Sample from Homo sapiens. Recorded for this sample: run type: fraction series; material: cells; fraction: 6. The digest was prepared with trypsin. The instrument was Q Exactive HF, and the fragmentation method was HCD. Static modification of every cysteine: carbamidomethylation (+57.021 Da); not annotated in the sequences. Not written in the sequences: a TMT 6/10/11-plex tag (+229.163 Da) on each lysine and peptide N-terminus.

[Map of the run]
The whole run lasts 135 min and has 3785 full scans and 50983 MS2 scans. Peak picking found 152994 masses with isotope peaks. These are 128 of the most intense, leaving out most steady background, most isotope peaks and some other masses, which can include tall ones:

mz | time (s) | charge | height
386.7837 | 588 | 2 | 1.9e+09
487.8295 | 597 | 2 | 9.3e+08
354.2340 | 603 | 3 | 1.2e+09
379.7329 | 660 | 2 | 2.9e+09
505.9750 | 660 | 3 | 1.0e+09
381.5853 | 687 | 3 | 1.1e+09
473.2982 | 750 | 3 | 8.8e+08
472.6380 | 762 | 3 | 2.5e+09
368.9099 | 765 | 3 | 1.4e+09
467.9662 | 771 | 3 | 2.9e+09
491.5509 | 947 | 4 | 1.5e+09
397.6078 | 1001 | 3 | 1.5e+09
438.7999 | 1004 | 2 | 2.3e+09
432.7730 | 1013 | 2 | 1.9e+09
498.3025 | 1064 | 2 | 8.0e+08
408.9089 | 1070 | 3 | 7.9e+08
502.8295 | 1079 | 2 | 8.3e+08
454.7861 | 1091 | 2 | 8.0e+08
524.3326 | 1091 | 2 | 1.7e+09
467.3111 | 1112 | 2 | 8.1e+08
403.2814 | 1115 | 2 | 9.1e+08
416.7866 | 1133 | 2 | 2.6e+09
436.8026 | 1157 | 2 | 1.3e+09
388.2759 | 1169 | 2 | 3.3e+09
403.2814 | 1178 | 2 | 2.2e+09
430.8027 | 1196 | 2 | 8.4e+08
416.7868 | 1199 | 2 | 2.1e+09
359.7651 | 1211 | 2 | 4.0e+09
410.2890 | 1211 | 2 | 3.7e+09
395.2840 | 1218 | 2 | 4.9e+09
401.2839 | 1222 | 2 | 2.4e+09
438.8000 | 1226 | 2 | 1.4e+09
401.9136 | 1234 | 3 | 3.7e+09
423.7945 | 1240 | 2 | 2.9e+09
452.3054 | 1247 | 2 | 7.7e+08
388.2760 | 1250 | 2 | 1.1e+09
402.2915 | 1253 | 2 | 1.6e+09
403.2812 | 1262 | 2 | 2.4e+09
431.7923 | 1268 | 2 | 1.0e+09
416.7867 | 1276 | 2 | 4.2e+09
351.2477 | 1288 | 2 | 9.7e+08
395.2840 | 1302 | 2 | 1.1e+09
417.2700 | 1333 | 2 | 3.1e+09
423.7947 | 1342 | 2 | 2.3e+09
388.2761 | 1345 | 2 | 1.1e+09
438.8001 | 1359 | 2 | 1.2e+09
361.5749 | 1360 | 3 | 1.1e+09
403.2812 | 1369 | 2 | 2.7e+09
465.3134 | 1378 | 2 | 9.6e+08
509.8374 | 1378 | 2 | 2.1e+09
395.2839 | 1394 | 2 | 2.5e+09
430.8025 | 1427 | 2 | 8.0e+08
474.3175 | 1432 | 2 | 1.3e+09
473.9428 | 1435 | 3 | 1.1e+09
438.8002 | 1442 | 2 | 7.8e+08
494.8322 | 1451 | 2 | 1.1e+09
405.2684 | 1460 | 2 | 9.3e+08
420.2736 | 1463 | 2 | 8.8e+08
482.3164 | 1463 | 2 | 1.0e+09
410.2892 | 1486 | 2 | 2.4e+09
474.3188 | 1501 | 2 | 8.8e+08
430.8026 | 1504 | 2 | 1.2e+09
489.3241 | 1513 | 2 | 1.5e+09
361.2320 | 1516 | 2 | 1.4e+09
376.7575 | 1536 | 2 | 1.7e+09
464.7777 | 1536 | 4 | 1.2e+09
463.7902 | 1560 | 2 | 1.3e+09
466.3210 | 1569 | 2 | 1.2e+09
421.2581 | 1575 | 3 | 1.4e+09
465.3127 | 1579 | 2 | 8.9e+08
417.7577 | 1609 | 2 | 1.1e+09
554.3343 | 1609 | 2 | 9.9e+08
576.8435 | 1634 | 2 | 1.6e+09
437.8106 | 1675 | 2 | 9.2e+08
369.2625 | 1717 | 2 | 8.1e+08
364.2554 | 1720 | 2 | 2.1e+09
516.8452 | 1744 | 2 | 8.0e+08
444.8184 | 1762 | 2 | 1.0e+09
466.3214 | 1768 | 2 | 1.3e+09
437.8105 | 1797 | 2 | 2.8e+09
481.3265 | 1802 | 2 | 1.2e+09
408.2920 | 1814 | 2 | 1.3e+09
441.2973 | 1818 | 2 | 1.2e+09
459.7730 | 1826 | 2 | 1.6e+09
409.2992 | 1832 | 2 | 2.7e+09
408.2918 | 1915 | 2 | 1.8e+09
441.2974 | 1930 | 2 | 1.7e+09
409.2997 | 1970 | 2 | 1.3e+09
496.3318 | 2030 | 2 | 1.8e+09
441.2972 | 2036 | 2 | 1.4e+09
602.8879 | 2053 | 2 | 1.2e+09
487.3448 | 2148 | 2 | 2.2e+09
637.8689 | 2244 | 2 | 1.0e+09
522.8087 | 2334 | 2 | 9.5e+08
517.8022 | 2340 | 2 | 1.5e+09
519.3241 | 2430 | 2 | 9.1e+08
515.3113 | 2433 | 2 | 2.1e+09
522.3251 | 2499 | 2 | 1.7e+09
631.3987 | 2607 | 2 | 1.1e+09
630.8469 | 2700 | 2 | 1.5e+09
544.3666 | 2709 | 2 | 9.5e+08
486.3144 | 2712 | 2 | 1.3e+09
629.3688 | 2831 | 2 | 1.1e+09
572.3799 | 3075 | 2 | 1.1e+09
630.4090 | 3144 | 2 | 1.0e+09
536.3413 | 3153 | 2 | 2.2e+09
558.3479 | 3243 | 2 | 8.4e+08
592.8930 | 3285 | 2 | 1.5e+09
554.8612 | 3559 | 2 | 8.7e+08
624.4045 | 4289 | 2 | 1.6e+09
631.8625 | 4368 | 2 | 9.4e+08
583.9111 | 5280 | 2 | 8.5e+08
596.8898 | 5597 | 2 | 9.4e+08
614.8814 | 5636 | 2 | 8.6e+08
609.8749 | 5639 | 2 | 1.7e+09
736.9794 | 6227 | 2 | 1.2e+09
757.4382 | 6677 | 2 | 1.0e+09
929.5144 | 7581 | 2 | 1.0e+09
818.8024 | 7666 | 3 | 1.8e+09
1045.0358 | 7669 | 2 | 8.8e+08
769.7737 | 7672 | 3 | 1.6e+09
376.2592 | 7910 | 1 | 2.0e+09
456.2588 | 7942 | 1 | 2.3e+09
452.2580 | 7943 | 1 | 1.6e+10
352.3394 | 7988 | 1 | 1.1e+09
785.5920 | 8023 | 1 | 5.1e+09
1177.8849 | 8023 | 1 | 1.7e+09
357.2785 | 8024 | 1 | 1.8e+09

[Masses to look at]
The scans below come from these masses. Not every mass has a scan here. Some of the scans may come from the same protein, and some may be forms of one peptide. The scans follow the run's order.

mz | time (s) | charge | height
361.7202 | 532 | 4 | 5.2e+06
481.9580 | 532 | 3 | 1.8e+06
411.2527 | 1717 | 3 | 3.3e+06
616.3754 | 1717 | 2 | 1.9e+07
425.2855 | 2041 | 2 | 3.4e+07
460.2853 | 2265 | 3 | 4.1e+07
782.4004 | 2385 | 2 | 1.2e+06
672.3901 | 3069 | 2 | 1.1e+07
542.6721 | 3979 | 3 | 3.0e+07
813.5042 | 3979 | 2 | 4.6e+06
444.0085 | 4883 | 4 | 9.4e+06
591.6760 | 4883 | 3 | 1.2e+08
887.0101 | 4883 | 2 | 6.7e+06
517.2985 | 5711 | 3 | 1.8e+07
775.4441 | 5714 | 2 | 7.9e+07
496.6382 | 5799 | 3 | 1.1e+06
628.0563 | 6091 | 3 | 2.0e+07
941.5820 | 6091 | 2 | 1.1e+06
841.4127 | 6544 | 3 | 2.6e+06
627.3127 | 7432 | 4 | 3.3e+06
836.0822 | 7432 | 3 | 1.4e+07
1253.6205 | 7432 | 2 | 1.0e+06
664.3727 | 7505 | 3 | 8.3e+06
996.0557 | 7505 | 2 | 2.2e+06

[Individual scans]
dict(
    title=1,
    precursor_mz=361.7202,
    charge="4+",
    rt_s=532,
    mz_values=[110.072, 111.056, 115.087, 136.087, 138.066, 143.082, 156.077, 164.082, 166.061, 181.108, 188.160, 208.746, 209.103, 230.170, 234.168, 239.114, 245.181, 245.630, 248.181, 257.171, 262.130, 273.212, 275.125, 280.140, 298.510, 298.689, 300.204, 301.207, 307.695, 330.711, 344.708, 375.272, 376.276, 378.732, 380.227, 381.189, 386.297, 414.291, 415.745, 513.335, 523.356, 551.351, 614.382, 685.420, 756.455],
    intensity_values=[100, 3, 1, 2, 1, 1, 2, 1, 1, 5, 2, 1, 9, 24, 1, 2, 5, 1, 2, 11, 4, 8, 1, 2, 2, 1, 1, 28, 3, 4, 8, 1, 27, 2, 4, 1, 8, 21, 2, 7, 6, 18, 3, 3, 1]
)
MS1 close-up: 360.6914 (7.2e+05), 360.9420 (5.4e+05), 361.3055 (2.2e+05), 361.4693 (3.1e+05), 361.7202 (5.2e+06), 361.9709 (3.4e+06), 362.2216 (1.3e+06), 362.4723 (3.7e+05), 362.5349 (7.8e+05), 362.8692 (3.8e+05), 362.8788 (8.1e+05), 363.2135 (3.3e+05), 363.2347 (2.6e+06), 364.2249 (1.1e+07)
Peak labels:
  376.276 y1+ +K
  513.335 y2+ +H
  257.171 y2++
  614.382 y3+ +T
  307.695 y3++
  685.420 y4+ +A
  756.455 y5+ +A
  378.732 y5++
  298.510 y6+++ +H
  301.207 b1+ +A
  414.291 b2+ +I
  551.351 b3+ +H
  344.708 b4++ +H
  380.227 b5++ +A
  415.745 b6++ +A
  298.689 y3-H2O++
  273.212 a1+
  386.297 a2+
  523.356 a3+
  115.087 int(AA-CO)
  143.082 int(AA)
  181.108 int(HA-CO)
  209.103 int(HA)
  239.114 int(TH)
  275.125 int(HH)
  280.140 int(HAA)
  381.189 int(HAAT)
  110.072 immonium H
  230.170 whole tag
Likeliest peptide: AIHHAATHK (prob. 99%)
Source protein: Ras and Rab interactor 1 (RIN1, Q13671)

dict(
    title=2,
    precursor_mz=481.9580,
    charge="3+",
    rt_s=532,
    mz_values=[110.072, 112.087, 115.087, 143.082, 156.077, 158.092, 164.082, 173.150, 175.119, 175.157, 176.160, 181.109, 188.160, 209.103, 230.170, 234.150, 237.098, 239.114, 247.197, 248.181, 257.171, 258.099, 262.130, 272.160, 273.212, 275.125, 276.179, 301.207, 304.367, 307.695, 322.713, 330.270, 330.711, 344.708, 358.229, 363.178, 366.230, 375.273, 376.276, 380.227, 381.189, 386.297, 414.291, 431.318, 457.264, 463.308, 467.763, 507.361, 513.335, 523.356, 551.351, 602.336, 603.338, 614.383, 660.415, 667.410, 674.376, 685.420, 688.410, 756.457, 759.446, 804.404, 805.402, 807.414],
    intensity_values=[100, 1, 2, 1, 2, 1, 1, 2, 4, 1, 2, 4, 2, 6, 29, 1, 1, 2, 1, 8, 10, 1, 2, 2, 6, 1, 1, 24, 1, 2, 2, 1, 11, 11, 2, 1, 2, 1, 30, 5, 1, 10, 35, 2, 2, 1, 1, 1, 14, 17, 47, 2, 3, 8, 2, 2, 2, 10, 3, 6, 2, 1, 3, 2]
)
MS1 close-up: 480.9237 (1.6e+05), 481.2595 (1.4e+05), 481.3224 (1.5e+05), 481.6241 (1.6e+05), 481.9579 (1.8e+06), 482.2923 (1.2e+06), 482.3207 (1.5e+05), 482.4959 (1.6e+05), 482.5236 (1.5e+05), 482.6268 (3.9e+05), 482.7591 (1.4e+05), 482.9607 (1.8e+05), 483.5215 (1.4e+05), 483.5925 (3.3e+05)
Same neutral mass as scan 1, at another charge and at about the same time. Recurring here: scan 1's b5++, y1+, y2+, y2++, y3+, y3++, y4+ and y5+.
Peak labels:
  376.276 y1+ +K
  513.335 y2+ +H
  257.171 y2++
  614.383 y3+ +T
  307.695 y3++
  685.420 y4+ +A
  756.457 y5+ +A
  301.207 b1+ +A
  414.291 b2+ +I
  551.351 b3+ +H
  276.179 b3++
  688.410 b4+ +H
  344.708 b4++
  759.446 b5+ +A
  380.227 b5++
  667.410 y4-H2O+
  457.264 b7-H2O++
  273.212 a1+
  386.297 a2+
  523.356 a3+
  660.415 a4+
  115.087 int(AA-CO)
  143.082 int(AA)
  181.109 int(HA-CO)
  209.103 int(HA)
  239.114 int(TH)
  275.125 int(HH)
  381.189 int(HAAT)
  110.072 immonium H
  230.170 whole tag
Likeliest peptide: AIHHAATHK (prob. 99%)
Source protein: Ras and Rab interactor 1 (RIN1, Q13671)

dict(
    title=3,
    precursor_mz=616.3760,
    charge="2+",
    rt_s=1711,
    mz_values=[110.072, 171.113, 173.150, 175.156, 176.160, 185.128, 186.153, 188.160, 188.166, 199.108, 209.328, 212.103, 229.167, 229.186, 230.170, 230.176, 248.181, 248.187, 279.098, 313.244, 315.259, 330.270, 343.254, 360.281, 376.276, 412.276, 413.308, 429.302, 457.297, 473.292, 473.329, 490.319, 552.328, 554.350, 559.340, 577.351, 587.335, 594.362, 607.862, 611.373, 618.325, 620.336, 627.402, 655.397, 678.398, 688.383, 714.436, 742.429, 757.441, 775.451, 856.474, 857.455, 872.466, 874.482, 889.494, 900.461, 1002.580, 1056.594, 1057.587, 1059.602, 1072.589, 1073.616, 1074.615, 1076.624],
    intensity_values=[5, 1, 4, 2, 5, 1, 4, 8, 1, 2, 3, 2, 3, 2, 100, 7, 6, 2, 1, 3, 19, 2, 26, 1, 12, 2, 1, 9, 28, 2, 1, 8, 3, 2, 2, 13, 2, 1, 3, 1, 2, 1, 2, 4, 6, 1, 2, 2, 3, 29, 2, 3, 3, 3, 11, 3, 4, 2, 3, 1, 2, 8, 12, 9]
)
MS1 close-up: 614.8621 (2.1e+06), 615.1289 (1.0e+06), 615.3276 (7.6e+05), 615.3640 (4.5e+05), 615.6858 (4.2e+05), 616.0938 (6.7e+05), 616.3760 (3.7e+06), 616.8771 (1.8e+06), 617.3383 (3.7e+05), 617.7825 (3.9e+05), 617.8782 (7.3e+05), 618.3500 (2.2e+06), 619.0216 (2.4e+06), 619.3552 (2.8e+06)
Peak labels:
  376.276 y1+ +K
  490.319 y2+ +N
  577.351 y3+ +S
  678.398 y4+ +T
  775.451 y5+ +P
  889.494 y6+ +N
  343.254 b1+ +L
  457.297 b2+ +N
  554.350 b3+ +P
  655.397 b4+ +T
  742.429 b5+ +S
  856.474 b6+ +N
  473.292 y2-NH3+
  559.340 y3-H2O+
  757.441 y5-H2O+
  872.466 y6-NH3+
  315.259 a1+
  429.302 a2+
  627.402 a4+
  714.436 a5+
  607.862 precursor-NH3++
  171.113 int(PT-CO)
  199.108 int(PT)
  212.103 int(NP)
  230.170 whole tag
Likeliest peptide: LNPTSNK (prob. 99%)
Source protein: Tight junction protein 2 (TJP2, Q9UDY2)

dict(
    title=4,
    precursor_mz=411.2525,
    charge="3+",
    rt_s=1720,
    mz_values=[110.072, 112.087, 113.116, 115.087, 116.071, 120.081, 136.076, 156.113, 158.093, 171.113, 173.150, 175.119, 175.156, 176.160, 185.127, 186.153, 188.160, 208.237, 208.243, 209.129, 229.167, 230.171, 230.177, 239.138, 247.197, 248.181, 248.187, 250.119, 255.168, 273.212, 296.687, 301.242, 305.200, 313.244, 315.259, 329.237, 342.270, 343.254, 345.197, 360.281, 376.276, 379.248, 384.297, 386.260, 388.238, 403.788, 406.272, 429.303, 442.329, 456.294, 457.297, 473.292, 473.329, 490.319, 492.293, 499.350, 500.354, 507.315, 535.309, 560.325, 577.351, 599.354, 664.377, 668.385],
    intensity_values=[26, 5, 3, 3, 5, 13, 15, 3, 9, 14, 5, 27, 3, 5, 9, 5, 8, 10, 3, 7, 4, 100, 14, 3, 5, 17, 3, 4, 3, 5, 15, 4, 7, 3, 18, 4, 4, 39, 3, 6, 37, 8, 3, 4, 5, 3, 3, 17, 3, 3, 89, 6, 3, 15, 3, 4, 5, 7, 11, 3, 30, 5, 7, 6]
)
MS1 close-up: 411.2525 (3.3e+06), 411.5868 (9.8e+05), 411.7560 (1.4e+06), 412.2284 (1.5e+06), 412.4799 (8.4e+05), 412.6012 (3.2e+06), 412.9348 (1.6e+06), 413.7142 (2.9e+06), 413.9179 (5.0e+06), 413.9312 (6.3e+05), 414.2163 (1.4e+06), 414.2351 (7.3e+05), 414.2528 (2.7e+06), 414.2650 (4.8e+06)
Same neutral mass as scan 3, in a different charge state and at about the same time. Shared peaks include that scan's b1+, b2+, y1+, y2+ and y3+.
Peak labels:
  376.276 y1+ +K
  490.319 y2+ +N
  577.351 y3+ +S
  343.254 b1+ +L
  457.297 b2+ +N
  473.292 y2-NH3+
  560.325 y3-NH3+
  315.259 a1+
  429.303 a2+
  230.171 whole tag
Likeliest peptide: LNPTSNK (prob. 95%)
Source protein: Tight junction protein 2 (TJP2, Q9UDY2)

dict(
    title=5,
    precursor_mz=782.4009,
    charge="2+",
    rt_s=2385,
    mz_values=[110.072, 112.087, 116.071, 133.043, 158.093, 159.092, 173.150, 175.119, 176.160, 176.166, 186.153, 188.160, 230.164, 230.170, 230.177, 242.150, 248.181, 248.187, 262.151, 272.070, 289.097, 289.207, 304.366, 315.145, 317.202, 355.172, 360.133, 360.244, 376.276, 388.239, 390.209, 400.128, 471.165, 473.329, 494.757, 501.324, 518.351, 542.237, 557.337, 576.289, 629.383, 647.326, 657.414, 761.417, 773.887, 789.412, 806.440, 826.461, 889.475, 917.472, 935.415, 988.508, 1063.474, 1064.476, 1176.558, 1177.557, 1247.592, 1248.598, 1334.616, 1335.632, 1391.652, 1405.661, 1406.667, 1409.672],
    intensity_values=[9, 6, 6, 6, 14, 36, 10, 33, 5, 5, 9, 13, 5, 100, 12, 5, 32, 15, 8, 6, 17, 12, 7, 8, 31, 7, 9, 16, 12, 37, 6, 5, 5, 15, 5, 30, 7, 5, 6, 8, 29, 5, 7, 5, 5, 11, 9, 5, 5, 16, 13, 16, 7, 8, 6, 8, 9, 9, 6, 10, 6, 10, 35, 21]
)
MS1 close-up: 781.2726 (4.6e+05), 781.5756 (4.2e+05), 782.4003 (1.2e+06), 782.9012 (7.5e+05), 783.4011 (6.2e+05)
Peak labels:
  175.119 y1+ +R
  262.151 y2+ +S
  390.209 y3+ +Q
  576.289 y4+ +W
  647.326 y5+ +A
  935.415 y7+ +CQ
  1063.474 y8+ +Q
  1176.558 y9+ +L
  1247.592 y10+ +A
  317.202 b1+ +S
  388.239 b2+ +A
  501.324 b3+ +L
  629.383 b4+ +Q
  789.412 b5+ +C
  917.472 b6+ +Q
  988.508 b7+ +A
  158.093 y1-NH3+
  289.207 a1+
  360.244 a2+
  473.329 a3+
  761.417 a5+
  889.475 a6+
  773.887 precursor-NH3++
  242.150 int(LQ)
  289.097 int(QC)
  315.145 int(WQ)
  360.133 int(CQA)
  112.087 immonium R-NH3
  133.043 immonium C(cam)
  159.092 immonium W
  230.170 whole tag
  1064.476 y8+ M+1
  1177.557 y9+ M+1
  1248.598 y10+ M+1
Likeliest peptide: SALQCQAWQSR (prob. 99%)
Source protein: Lysosomal phospholipase A and acyltransferase (PLA2G15, Q8NCC3)

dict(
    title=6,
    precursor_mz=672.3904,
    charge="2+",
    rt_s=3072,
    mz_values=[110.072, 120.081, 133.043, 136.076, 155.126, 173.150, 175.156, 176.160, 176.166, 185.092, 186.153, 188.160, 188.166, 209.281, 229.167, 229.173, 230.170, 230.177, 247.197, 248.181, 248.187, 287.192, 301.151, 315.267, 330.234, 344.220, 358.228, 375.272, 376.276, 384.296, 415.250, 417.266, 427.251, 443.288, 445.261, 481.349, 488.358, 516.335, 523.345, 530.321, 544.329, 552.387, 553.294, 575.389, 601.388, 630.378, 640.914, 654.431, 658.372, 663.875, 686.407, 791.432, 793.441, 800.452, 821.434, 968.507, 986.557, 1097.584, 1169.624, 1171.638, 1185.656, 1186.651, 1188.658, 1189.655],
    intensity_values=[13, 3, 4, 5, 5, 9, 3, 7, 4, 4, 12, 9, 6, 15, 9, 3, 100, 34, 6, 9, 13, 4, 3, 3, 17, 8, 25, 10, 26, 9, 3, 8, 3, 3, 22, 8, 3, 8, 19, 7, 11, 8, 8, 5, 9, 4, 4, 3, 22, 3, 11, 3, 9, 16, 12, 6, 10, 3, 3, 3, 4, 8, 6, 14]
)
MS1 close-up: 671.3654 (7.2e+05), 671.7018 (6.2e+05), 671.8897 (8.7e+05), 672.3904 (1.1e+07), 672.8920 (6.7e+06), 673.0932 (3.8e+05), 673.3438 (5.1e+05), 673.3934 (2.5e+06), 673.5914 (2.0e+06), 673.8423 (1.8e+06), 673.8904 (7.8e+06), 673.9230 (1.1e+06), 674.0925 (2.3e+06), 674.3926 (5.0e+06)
Peak labels:
  376.276 y1+ +K
  523.345 y2+ +F
  686.407 y3+ +Y
  800.452 y4+ +N
  986.557 y6+ +SV
  358.228 b1+ +Q
  445.261 b2+ +S
  544.329 b3+ +V
  658.372 b4+ +N
  821.434 b5+ +Y
  968.507 b6+ +F
  427.251 b2-H2O+
  330.234 a1+
  417.266 a2+
  516.335 a3+
  630.378 a4+
  793.441 a5+
  663.875 precursor-NH3++
  301.151 int(SVN)
  120.081 immonium F
  136.076 immonium Y
  230.170 whole tag
Likeliest peptide: QSVNYFK (prob. 99%)
Source protein: Syndetin (VPS50, Q96JG6) (or a close relative)

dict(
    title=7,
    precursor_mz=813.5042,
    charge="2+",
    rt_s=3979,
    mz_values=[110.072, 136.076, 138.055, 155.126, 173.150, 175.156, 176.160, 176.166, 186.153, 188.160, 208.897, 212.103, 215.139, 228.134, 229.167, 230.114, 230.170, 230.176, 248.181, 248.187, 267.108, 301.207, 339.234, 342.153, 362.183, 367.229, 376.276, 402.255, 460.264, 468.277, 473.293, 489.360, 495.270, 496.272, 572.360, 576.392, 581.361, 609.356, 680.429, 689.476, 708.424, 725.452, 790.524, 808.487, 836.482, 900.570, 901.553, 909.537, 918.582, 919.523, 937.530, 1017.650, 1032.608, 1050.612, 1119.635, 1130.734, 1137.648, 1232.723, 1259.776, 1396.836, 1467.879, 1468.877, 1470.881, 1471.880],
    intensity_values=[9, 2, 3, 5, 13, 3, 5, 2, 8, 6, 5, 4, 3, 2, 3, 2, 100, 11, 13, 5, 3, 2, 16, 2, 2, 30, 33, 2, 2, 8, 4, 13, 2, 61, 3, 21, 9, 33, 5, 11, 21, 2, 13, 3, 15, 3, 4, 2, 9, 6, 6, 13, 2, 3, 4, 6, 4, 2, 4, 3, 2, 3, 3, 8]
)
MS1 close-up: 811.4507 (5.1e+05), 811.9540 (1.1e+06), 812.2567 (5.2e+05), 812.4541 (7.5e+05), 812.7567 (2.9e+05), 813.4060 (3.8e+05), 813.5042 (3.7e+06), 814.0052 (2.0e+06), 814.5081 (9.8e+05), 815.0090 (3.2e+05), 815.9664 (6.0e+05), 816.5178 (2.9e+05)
Peak labels:
  376.276 y1+ +K
  489.360 y2+ +L
  576.392 y3+ +S
  689.476 y4+ +L
  790.524 y5+ +T
  918.582 y6+ +Q
  1017.650 y7+ +V
  1130.734 y8+ +I
  1259.776 y9+ +E
  367.229 b1+ +H
  496.272 b2+ +E
  609.356 b3+ +I
  708.424 b4+ +V
  836.482 b5+ +Q
  937.530 b6+ +T
  1050.612 b7+ +L
  1137.648 b8+ +S
  900.570 y6-H2O+
  901.553 y6-NH3+
  919.523 b6-H2O+
  460.264 b6-H2O++
  1032.608 b7-H2O+
  1119.635 b8-H2O+
  1232.723 b9-H2O+
  339.234 a1+
  468.277 a2+
  581.361 a3+
  680.429 a4+
  808.487 a5+
  909.537 a6+
  212.103 int(QT-H2O)
  215.139 int(TL)
  228.134 int(VQ)
  230.114 int(QT)
  110.072 immonium H
  230.170 whole tag
Likeliest peptide: HEIVQTLSLK (prob. 99%)
Source protein: Methanethiol oxidase (SELENBP1, Q13228)

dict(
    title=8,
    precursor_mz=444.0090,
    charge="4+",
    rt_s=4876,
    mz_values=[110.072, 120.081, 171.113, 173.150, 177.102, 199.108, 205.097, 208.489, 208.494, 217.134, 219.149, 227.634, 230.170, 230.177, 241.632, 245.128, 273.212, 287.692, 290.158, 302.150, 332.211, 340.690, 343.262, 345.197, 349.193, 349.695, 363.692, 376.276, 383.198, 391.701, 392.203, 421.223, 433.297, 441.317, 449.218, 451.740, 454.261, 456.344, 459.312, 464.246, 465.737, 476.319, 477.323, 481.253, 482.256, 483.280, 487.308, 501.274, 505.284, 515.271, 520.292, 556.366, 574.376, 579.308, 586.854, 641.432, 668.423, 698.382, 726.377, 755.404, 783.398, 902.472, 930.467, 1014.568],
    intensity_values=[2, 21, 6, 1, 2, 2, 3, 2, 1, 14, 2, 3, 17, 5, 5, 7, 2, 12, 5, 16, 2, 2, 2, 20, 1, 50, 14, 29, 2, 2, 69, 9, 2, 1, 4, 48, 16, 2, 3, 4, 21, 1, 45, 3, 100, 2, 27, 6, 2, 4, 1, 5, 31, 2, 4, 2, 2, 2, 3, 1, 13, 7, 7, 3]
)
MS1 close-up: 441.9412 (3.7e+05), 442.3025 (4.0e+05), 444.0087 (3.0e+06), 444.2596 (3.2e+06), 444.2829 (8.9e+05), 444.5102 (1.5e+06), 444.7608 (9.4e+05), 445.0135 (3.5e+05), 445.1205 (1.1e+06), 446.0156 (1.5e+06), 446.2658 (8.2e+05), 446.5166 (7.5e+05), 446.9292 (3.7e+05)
Peak labels:
  376.276 y1+ +K
  477.323 y2+ +T
  574.376 y3+ +P
  287.692 y3++
  345.197 b1+ +D
  482.256 b2+ +H
  241.632 b2++
  579.308 b3+ +P
  290.158 b3++
  726.377 b4+ +F
  363.692 b4++
  783.398 b5+ +G
  392.203 b5++
  930.467 b6+ +F
  465.737 b6++
  515.271 b7++ +V
  459.312 y2-H2O+
  556.366 y3-H2O+
  464.246 b2-H2O+
  383.198 b5-H2O++
  454.261 a2+
  698.382 a4+
  755.404 a5+
  902.472 a6+
  171.113 int(VA)
  177.102 int(FG-CO)
  199.108 int(PT)
  205.097 int(FG)
  217.134 int(PF-CO)
  245.128 int(PF)
  302.150 int(PFG)
  449.218 int(PFGF)
  110.072 immonium H
  120.081 immonium F
  230.170 whole tag
Likeliest peptide: DHPFGFVAVPTK (prob. 99%)
Source protein: SUMO-conjugating enzyme UBC9 (UBE2I, P63279)

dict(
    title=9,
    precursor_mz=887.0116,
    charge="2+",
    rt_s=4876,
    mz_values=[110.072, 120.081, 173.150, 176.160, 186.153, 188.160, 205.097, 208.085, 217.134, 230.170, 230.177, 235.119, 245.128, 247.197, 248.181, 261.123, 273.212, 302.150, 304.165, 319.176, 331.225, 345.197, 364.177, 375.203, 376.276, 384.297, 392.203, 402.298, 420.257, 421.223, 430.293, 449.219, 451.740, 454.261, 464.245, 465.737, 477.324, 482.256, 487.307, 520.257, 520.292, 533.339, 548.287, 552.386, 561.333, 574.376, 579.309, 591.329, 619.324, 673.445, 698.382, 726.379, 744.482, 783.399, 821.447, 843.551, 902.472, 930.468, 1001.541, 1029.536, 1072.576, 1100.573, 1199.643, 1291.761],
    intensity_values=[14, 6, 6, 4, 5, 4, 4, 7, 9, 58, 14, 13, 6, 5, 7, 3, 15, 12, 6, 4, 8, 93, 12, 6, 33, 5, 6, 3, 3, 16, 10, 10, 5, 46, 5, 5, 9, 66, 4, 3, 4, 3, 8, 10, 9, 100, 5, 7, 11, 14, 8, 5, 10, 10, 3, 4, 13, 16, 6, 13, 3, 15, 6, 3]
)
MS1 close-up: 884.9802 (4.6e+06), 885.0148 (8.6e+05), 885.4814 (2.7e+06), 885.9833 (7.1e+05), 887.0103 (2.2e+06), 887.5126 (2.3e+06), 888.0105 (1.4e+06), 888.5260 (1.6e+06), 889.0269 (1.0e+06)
Same neutral mass as scan 8, in a different charge state and at about the same time. Recurring here: scan 8's b3+, b4+, b5+, b6+, b6++, y1+, y2+ and y3+.
Peak labels:
  376.276 y1+ +K
  477.324 y2+ +T
  574.376 y3+ +P
  673.445 y4+ +V
  744.482 y5+ +A
  843.551 y6+ +V
  1291.761 y10+
  345.197 b1+ +D
  482.256 b2+ +H
  579.309 b3+ +P
  726.379 b4+ +F
  783.399 b5+ +G
  930.468 b6+ +F
  465.737 b6++
  1029.536 b7+ +V
  1100.573 b8+ +A
  1199.643 b9+ +V
  464.245 b2-H2O+
  454.261 a2+
  698.382 a4+
  902.472 a6+
  1001.541 a7+
  1072.576 a8+
  205.097 int(FG)
  217.134 int(PF-CO)
  235.119 int(HP)
  245.128 int(PF)
  302.150 int(PFG)
  304.165 int(GFV)
  375.203 int(GFVA)
  449.219 int(PFGF)
  548.287 int(PFGFV)
  619.324 int(PFGFVA)
  110.072 immonium H
  120.081 immonium F
  230.170 whole tag
Likeliest peptide: DHPFGFVAVPTK (prob. 99%)
Source protein: SUMO-conjugating enzyme UBC9 (UBE2I, P63279)

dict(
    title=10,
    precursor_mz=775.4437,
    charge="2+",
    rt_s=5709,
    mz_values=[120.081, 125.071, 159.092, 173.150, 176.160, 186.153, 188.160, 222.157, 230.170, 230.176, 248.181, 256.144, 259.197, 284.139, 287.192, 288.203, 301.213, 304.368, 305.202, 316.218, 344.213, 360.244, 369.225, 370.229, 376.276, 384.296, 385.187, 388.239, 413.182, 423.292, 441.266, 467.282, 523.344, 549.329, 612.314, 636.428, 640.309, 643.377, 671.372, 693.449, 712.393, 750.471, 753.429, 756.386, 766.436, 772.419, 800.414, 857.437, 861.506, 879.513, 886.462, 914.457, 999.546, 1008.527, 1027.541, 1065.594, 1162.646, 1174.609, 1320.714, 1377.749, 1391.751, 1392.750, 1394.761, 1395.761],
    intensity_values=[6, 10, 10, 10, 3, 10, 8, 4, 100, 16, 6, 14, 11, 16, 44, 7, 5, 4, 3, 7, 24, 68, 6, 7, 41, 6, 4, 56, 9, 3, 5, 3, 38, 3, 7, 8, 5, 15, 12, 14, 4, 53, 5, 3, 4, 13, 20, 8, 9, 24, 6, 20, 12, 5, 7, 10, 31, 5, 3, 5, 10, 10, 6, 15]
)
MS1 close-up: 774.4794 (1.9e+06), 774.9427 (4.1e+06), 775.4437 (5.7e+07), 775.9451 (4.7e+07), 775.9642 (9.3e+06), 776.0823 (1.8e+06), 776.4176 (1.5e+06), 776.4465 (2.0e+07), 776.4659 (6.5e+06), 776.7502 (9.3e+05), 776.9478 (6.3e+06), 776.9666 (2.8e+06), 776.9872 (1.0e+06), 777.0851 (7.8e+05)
Peak labels:
  376.276 y1+ +K
  523.344 y2+ +F
  636.428 y3+ +L
  693.449 y4+ +G
  750.471 y5+ +G
  879.513 y6+ +E
  1065.594 y7+ +W
  1162.646 y8+ +P
  287.192 b1+ +G
  388.239 b2+ +T
  671.372 b4+ +PW
  800.414 b5+ +E
  857.437 b6+ +G
  914.457 b7+ +G
  1027.541 b8+ +L
  1174.609 b9+ +F
  861.506 y6-H2O+
  370.229 b2-H2O+
  467.282 b3-H2O+
  259.197 a1+
  360.244 a2+
  643.377 a4+
  772.419 a5+
  886.462 a7+
  999.546 a8+
  766.436 precursor-H2O++
  256.144 int(PW-CO)
  284.139 int(PW)
  385.187 int(TPW)
  413.182 int(PWE)
  640.309 int(PWEGGL)
  120.081 immonium F
  159.092 immonium W
  230.170 whole tag
Likeliest peptide: GTPWEGGLFK (prob. 99%)
Source protein: SUMO-conjugating enzyme UBC9 (UBE2I, P63279)

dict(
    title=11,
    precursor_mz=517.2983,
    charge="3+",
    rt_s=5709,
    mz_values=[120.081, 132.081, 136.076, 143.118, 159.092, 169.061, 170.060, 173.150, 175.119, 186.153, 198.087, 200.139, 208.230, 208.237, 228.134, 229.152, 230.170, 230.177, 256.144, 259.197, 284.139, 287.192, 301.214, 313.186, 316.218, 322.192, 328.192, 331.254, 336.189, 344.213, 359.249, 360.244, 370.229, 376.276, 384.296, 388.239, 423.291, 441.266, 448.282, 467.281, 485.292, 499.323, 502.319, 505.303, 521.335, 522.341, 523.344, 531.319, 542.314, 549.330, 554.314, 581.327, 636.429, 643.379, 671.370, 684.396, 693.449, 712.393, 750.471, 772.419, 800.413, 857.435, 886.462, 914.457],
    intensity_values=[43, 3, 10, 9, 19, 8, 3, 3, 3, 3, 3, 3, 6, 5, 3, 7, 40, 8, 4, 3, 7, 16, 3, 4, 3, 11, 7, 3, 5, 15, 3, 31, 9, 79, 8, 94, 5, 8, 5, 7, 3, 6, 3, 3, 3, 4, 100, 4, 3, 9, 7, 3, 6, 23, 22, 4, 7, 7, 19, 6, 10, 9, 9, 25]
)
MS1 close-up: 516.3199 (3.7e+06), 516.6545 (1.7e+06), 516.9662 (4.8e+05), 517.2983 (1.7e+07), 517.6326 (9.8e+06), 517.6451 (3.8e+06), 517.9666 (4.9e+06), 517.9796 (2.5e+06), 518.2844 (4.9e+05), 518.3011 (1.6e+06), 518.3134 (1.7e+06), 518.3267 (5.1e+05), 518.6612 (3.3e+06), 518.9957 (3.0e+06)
Same neutral mass as scan 10, at another charge and at about the same time. Shared peaks include scan 10's b5+, b6+, b7+, y1+, y2+, y3+, y4+ and y5+.
Peak labels:
  376.276 y1+ +K
  523.344 y2+ +F
  636.429 y3+ +L
  693.449 y4+ +G
  750.471 y5+ +G
  287.192 b1+ +G
  388.239 b2+ +T
  485.292 b3+ +P
  671.370 b4+ +W
  800.413 b5+ +E
  857.435 b6+ +G
  914.457 b7+ +G
  359.249 y1-NH3+
  370.229 b2-H2O+
  467.281 b3-H2O+
  259.197 a1+
  360.244 a2+
  643.379 a4+
  772.419 a5+
  886.462 a7+
  228.134 int(GGL)
  256.144 int(PW-CO)
  284.139 int(PW)
  120.081 immonium F
  159.092 immonium W
  230.170 whole tag
Likeliest peptide: GTPWEGGLFK (prob. 99%)
Source protein: SUMO-conjugating enzyme UBC9 (UBE2I, P63279)

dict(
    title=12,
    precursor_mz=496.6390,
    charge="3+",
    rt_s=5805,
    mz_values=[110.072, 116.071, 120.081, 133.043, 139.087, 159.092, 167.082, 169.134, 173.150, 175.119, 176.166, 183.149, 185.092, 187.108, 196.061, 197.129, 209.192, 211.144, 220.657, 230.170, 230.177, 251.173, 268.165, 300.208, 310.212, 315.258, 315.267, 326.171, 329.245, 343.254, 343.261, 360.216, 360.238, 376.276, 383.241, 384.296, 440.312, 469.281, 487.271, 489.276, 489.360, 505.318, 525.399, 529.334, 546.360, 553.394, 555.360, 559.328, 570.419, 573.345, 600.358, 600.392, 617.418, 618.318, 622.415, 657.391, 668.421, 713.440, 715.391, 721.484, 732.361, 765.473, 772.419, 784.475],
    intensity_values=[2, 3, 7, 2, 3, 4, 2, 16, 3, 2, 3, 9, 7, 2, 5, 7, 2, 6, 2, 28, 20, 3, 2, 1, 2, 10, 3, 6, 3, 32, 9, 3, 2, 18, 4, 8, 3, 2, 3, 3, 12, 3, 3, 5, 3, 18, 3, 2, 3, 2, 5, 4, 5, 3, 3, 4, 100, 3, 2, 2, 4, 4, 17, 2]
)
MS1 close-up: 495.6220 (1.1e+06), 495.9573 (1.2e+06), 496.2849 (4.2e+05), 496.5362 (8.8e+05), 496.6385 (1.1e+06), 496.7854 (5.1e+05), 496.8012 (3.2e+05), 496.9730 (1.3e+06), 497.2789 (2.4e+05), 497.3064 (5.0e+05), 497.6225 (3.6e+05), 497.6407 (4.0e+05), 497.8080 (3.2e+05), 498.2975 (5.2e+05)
Peak labels:
  376.276 y1+ +K
  489.360 y2+ +L
  617.418 y3+ +Q
  343.254 b1+ +I
  529.334 b2+ +W
  657.391 b3+ +Q
  772.419 b4+ +D
  600.392 y3-NH3+
  315.258 a1+
  159.092 immonium W
  230.170 whole tag
Likeliest peptide: IWQDVQLK (prob. 99%)
Source protein: Syndetin (VPS50, Q96JG6)

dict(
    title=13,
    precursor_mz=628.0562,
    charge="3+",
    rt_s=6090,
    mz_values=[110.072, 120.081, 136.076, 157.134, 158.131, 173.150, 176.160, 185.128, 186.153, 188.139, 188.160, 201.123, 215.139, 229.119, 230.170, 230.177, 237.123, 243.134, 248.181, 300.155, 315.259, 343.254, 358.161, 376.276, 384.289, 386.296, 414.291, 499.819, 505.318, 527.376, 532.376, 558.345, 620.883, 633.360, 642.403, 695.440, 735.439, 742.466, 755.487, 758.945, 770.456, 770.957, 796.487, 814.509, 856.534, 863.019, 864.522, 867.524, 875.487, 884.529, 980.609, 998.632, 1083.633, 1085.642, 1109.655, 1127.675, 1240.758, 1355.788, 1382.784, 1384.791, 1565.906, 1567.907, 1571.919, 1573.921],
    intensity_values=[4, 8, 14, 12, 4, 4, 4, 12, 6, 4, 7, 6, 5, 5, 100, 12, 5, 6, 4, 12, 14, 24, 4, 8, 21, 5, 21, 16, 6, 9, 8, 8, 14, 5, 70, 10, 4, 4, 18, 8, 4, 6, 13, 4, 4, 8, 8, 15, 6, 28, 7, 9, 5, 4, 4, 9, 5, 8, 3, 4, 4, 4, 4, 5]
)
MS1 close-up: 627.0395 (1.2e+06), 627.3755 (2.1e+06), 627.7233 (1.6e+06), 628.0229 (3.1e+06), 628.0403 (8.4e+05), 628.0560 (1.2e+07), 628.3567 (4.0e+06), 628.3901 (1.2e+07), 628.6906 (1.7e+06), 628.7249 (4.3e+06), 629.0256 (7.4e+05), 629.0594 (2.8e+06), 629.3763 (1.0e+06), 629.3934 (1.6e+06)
Peak labels:
  376.276 y1+ +K
  532.376 y2+ +R
  695.440 y3+ +Y
  796.487 y4+ +T
  867.524 y5+ +A
  980.609 y6+ +I
  1109.655 y7+ +E
  343.254 b1+ +L
  315.259 a1+
  136.076 immonium Y
  230.170 whole tag
Likeliest peptide: LSLDIEIATYRK selected as M+2 (prob. 90%)
Source protein: Keratin, type II cytoskeletal 73 (KRT73, Q86Y46) (or a close relative), a common contaminant

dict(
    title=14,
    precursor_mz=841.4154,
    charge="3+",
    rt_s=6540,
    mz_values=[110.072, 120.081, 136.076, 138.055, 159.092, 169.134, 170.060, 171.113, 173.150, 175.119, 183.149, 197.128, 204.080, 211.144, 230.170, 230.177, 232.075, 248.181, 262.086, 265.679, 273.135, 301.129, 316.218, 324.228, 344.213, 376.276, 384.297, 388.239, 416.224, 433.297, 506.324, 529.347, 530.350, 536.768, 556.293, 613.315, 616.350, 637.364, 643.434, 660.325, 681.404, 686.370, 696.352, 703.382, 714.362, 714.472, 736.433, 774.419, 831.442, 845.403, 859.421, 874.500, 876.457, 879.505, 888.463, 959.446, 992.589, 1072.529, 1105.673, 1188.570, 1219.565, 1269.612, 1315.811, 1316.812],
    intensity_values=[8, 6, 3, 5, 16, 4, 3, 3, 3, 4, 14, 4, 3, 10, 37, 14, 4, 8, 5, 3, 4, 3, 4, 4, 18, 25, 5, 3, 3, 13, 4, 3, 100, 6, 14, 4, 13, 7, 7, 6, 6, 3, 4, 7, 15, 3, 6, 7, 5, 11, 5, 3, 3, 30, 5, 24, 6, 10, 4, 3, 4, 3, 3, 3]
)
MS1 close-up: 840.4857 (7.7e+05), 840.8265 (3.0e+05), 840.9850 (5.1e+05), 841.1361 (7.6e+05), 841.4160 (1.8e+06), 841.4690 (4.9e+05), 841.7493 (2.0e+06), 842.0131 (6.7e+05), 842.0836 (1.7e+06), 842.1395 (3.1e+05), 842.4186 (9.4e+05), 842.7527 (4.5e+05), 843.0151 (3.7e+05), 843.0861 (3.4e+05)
Peak labels:
  376.276 y1+ +K
  433.297 y2+ +G
  530.350 y3+ +P
  265.679 y3++
  643.434 y4+ +I
  714.472 y5+ +A
  874.500 y6+ +C
  344.213 b1+ +N
  556.293 b3+ +PD
  613.315 b4+ +G
  714.362 b5+ +T
  845.403 b6+ +M
  959.446 b7+ +N
  1072.529 b8+ +L
  1219.565 b9+ +M[+15.9949]
  696.352 b5-H2O+
  1269.612 b10-CH4SO+
  316.218 a1+
  686.370 a5+
  183.149 int(IP-CO)
  204.080 int(CA-CO)
  211.144 int(IP)
  232.075 int(CA)
  262.086 int(M[+15.9949]N)
  273.135 int(NW-CO)
  301.129 int(NW)
  159.092 immonium W
  230.170 whole tag
Likeliest peptide: NPDGTMNLM[+15.9949]NWECAIPGK (prob. 99%)
Source protein: SUMO-conjugating enzyme UBC9 (UBE2I, P63279)
Probably co-isolated: ASLDSAGGSGSSPILLPTPVVGGPR (3+, m/z 841.13): y1+ 175.119, b2+ 388.239, b4+ 616.350, y7+ 681.404, b5+ 703.382, b6+ 774.419, b7+ 831.442, y9+ 879.505, b8+ 888.463, y10+ 992.589, y11+ 1105.673, y13+ 1315.811

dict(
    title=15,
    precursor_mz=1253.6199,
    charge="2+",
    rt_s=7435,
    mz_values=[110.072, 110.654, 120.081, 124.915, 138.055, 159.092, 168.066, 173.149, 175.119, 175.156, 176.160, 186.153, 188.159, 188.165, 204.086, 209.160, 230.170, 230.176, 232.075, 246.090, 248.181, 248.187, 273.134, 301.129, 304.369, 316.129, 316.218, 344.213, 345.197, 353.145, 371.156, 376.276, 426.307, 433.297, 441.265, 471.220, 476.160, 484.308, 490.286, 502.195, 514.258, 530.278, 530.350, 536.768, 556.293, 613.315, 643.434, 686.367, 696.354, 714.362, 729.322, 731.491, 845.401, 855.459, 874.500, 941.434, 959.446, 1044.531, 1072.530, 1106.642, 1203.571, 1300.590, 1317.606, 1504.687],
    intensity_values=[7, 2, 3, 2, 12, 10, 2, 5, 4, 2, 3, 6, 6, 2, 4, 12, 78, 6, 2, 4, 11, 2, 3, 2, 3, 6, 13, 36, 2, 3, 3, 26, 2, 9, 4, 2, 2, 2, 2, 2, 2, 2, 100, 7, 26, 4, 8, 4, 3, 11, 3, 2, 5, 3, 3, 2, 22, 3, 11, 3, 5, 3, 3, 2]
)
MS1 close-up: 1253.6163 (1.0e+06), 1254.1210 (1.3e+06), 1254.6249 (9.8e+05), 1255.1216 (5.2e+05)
Compared with scan 14, the neutral mass is about 16.00 Da lighter. Recurring here: that scan's b6+, b7+, b8+, y1+, y2+, y3+, y4+ and y6+. Shifted by that mass: scan 14's b9+ to 1203.571.
Peak labels:
  376.276 y1+ +K
  433.297 y2+ +G
  530.350 y3+ +P
  643.434 y4+ +I
  874.500 y6+ +CA
  344.213 b1+ +N
  441.265 b2+ +P
  556.293 b3+ +D
  613.315 b4+ +G
  714.362 b5+ +T
  845.401 b6+ +M
  959.446 b7+ +N
  1072.530 b8+ +L
  1203.571 b9+ +M
  1317.606 b10+ +N
  696.354 b5-H2O+
  941.434 b7-H2O+
  1300.590 b10-NH3+
  316.218 a1+
  686.367 a5+
  1044.531 a8+
  232.075 int(CA)
  246.090 int(MN)
  273.134 int(NW-CO)
  301.129 int(NW)
  316.129 int(WE)
  371.156 int(PDGT)
  476.160 int(WEC)
  502.195 int(PDGTM)
  159.092 immonium W
  230.170 whole tag
Likeliest peptide: NPDGTMNLMNWECAIPGK (prob. 99%)
Source protein: SUMO-conjugating enzyme UBC9 (UBE2I, P63279)

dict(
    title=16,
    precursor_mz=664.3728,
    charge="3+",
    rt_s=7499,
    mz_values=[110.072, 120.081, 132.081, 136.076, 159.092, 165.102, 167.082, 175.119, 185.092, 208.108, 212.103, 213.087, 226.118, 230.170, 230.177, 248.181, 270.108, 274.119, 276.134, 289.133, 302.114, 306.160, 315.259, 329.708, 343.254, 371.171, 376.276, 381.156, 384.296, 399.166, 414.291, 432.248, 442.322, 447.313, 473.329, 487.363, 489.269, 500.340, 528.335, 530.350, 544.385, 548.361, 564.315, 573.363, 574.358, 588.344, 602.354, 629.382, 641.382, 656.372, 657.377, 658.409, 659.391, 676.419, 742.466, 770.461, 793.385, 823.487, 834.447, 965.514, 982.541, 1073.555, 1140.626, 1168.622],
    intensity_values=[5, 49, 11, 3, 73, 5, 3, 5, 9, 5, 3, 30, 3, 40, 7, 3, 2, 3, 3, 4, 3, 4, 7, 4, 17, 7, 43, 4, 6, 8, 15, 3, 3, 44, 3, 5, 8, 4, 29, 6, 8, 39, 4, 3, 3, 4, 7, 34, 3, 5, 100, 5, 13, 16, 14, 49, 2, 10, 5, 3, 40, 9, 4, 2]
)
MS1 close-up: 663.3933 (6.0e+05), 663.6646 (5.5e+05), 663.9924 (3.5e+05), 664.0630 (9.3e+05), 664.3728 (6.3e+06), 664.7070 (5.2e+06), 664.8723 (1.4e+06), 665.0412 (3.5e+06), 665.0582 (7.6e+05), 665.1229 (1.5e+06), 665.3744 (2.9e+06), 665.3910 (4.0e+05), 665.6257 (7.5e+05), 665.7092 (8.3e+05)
Peak labels:
  376.276 y1+ +K
  447.313 y2+ +A
  548.361 y3+ +T
  676.419 y4+ +Q
  823.487 y5+ +F
  343.254 b1+ +L
  414.291 b2+ +A
  528.335 b3+ +N
  657.377 b4+ +E
  770.461 b5+ +L
  982.541 b7+ +PD
  1168.622 b8+ +W
  530.350 y3-H2O+
  658.409 y4-H2O+
  659.391 y4-NH3+
  329.708 y4-H2O++
  965.514 b7-NH3+
  315.259 a1+
  500.340 a3+
  629.382 a4+
  742.466 a5+
  1140.626 a8+
  185.092 int(PD-CO)
  213.087 int(PD)
  274.119 int(DW-CO)
  276.134 int(FQ)
  302.114 int(DW)
  399.166 int(PDW)
  120.081 immonium F
  159.092 immonium W
  230.170 whole tag
Likeliest peptide: LANELPDWFQTAK (prob. 99%)
Source protein: Tight junction protein 2 (TJP2, Q9UDY2)

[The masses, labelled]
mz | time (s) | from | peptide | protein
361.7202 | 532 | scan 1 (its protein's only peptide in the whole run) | AIHHAATHK | RIN1 (rests on one peptide)
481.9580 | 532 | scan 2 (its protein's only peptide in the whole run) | AIHHAATHK | RIN1 (rests on one peptide)
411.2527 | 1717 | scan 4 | LNPTSNK | TJP2
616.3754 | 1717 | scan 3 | LNPTSNK | TJP2
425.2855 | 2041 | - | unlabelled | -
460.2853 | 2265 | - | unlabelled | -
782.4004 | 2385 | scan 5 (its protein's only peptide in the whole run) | SALQCQAWQSR | PLA2G15 (rests on one peptide)
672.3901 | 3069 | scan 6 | QSVNYFK | VPS50 (or a close relative)
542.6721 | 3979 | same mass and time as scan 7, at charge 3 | HEIVQTLSLK | SELENBP1
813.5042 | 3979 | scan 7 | HEIVQTLSLK | SELENBP1
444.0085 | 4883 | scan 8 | DHPFGFVAVPTK | UBE2I
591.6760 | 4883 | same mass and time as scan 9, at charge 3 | DHPFGFVAVPTK | UBE2I
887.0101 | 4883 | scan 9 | DHPFGFVAVPTK | UBE2I
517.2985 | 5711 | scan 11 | GTPWEGGLFK | UBE2I
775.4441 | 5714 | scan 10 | GTPWEGGLFK | UBE2I
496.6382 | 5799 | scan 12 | IWQDVQLK | VPS50
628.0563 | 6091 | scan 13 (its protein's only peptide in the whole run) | LSLDIEIATYRK selected as M+2 | KRT73 (or a close relative), a contaminant (rests on one peptide)
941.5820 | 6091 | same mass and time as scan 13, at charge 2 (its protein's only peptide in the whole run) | LSLDIEIATYRK selected as M+2 | KRT73 (or a close relative), a contaminant (rests on one peptide)
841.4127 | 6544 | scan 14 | NPDGTMNLM[+15.9949]NWECAIPGK | UBE2I
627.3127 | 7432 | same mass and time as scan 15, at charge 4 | NPDGTMNLMNWECAIPGK | UBE2I
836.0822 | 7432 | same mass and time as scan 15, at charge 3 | NPDGTMNLMNWECAIPGK | UBE2I
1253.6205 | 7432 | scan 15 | NPDGTMNLMNWECAIPGK | UBE2I
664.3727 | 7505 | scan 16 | LANELPDWFQTAK | TJP2
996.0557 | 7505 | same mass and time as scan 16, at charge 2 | LANELPDWFQTAK | TJP2

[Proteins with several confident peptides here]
- Scans 3, 4 and 16: 2 peptides of Tight junction protein 2 (TJP2, Q9UDY2). These scans cover residues 747-759 and 828-834 of its 1190 residues.
- Scans 6 and 12: 2 peptides of Syndetin (VPS50, Q96JG6). These scans cover residues 387-394 and 444-450 of its 964 residues. 1 of the peptides could also come from a close relative.
- Scans 8, 9, 10, 11, 14 and 15: 3 peptides of SUMO-conjugating enzyme UBC9 (UBE2I, P63279). These scans cover residues 19-48 and 50-59 of its 158 residues.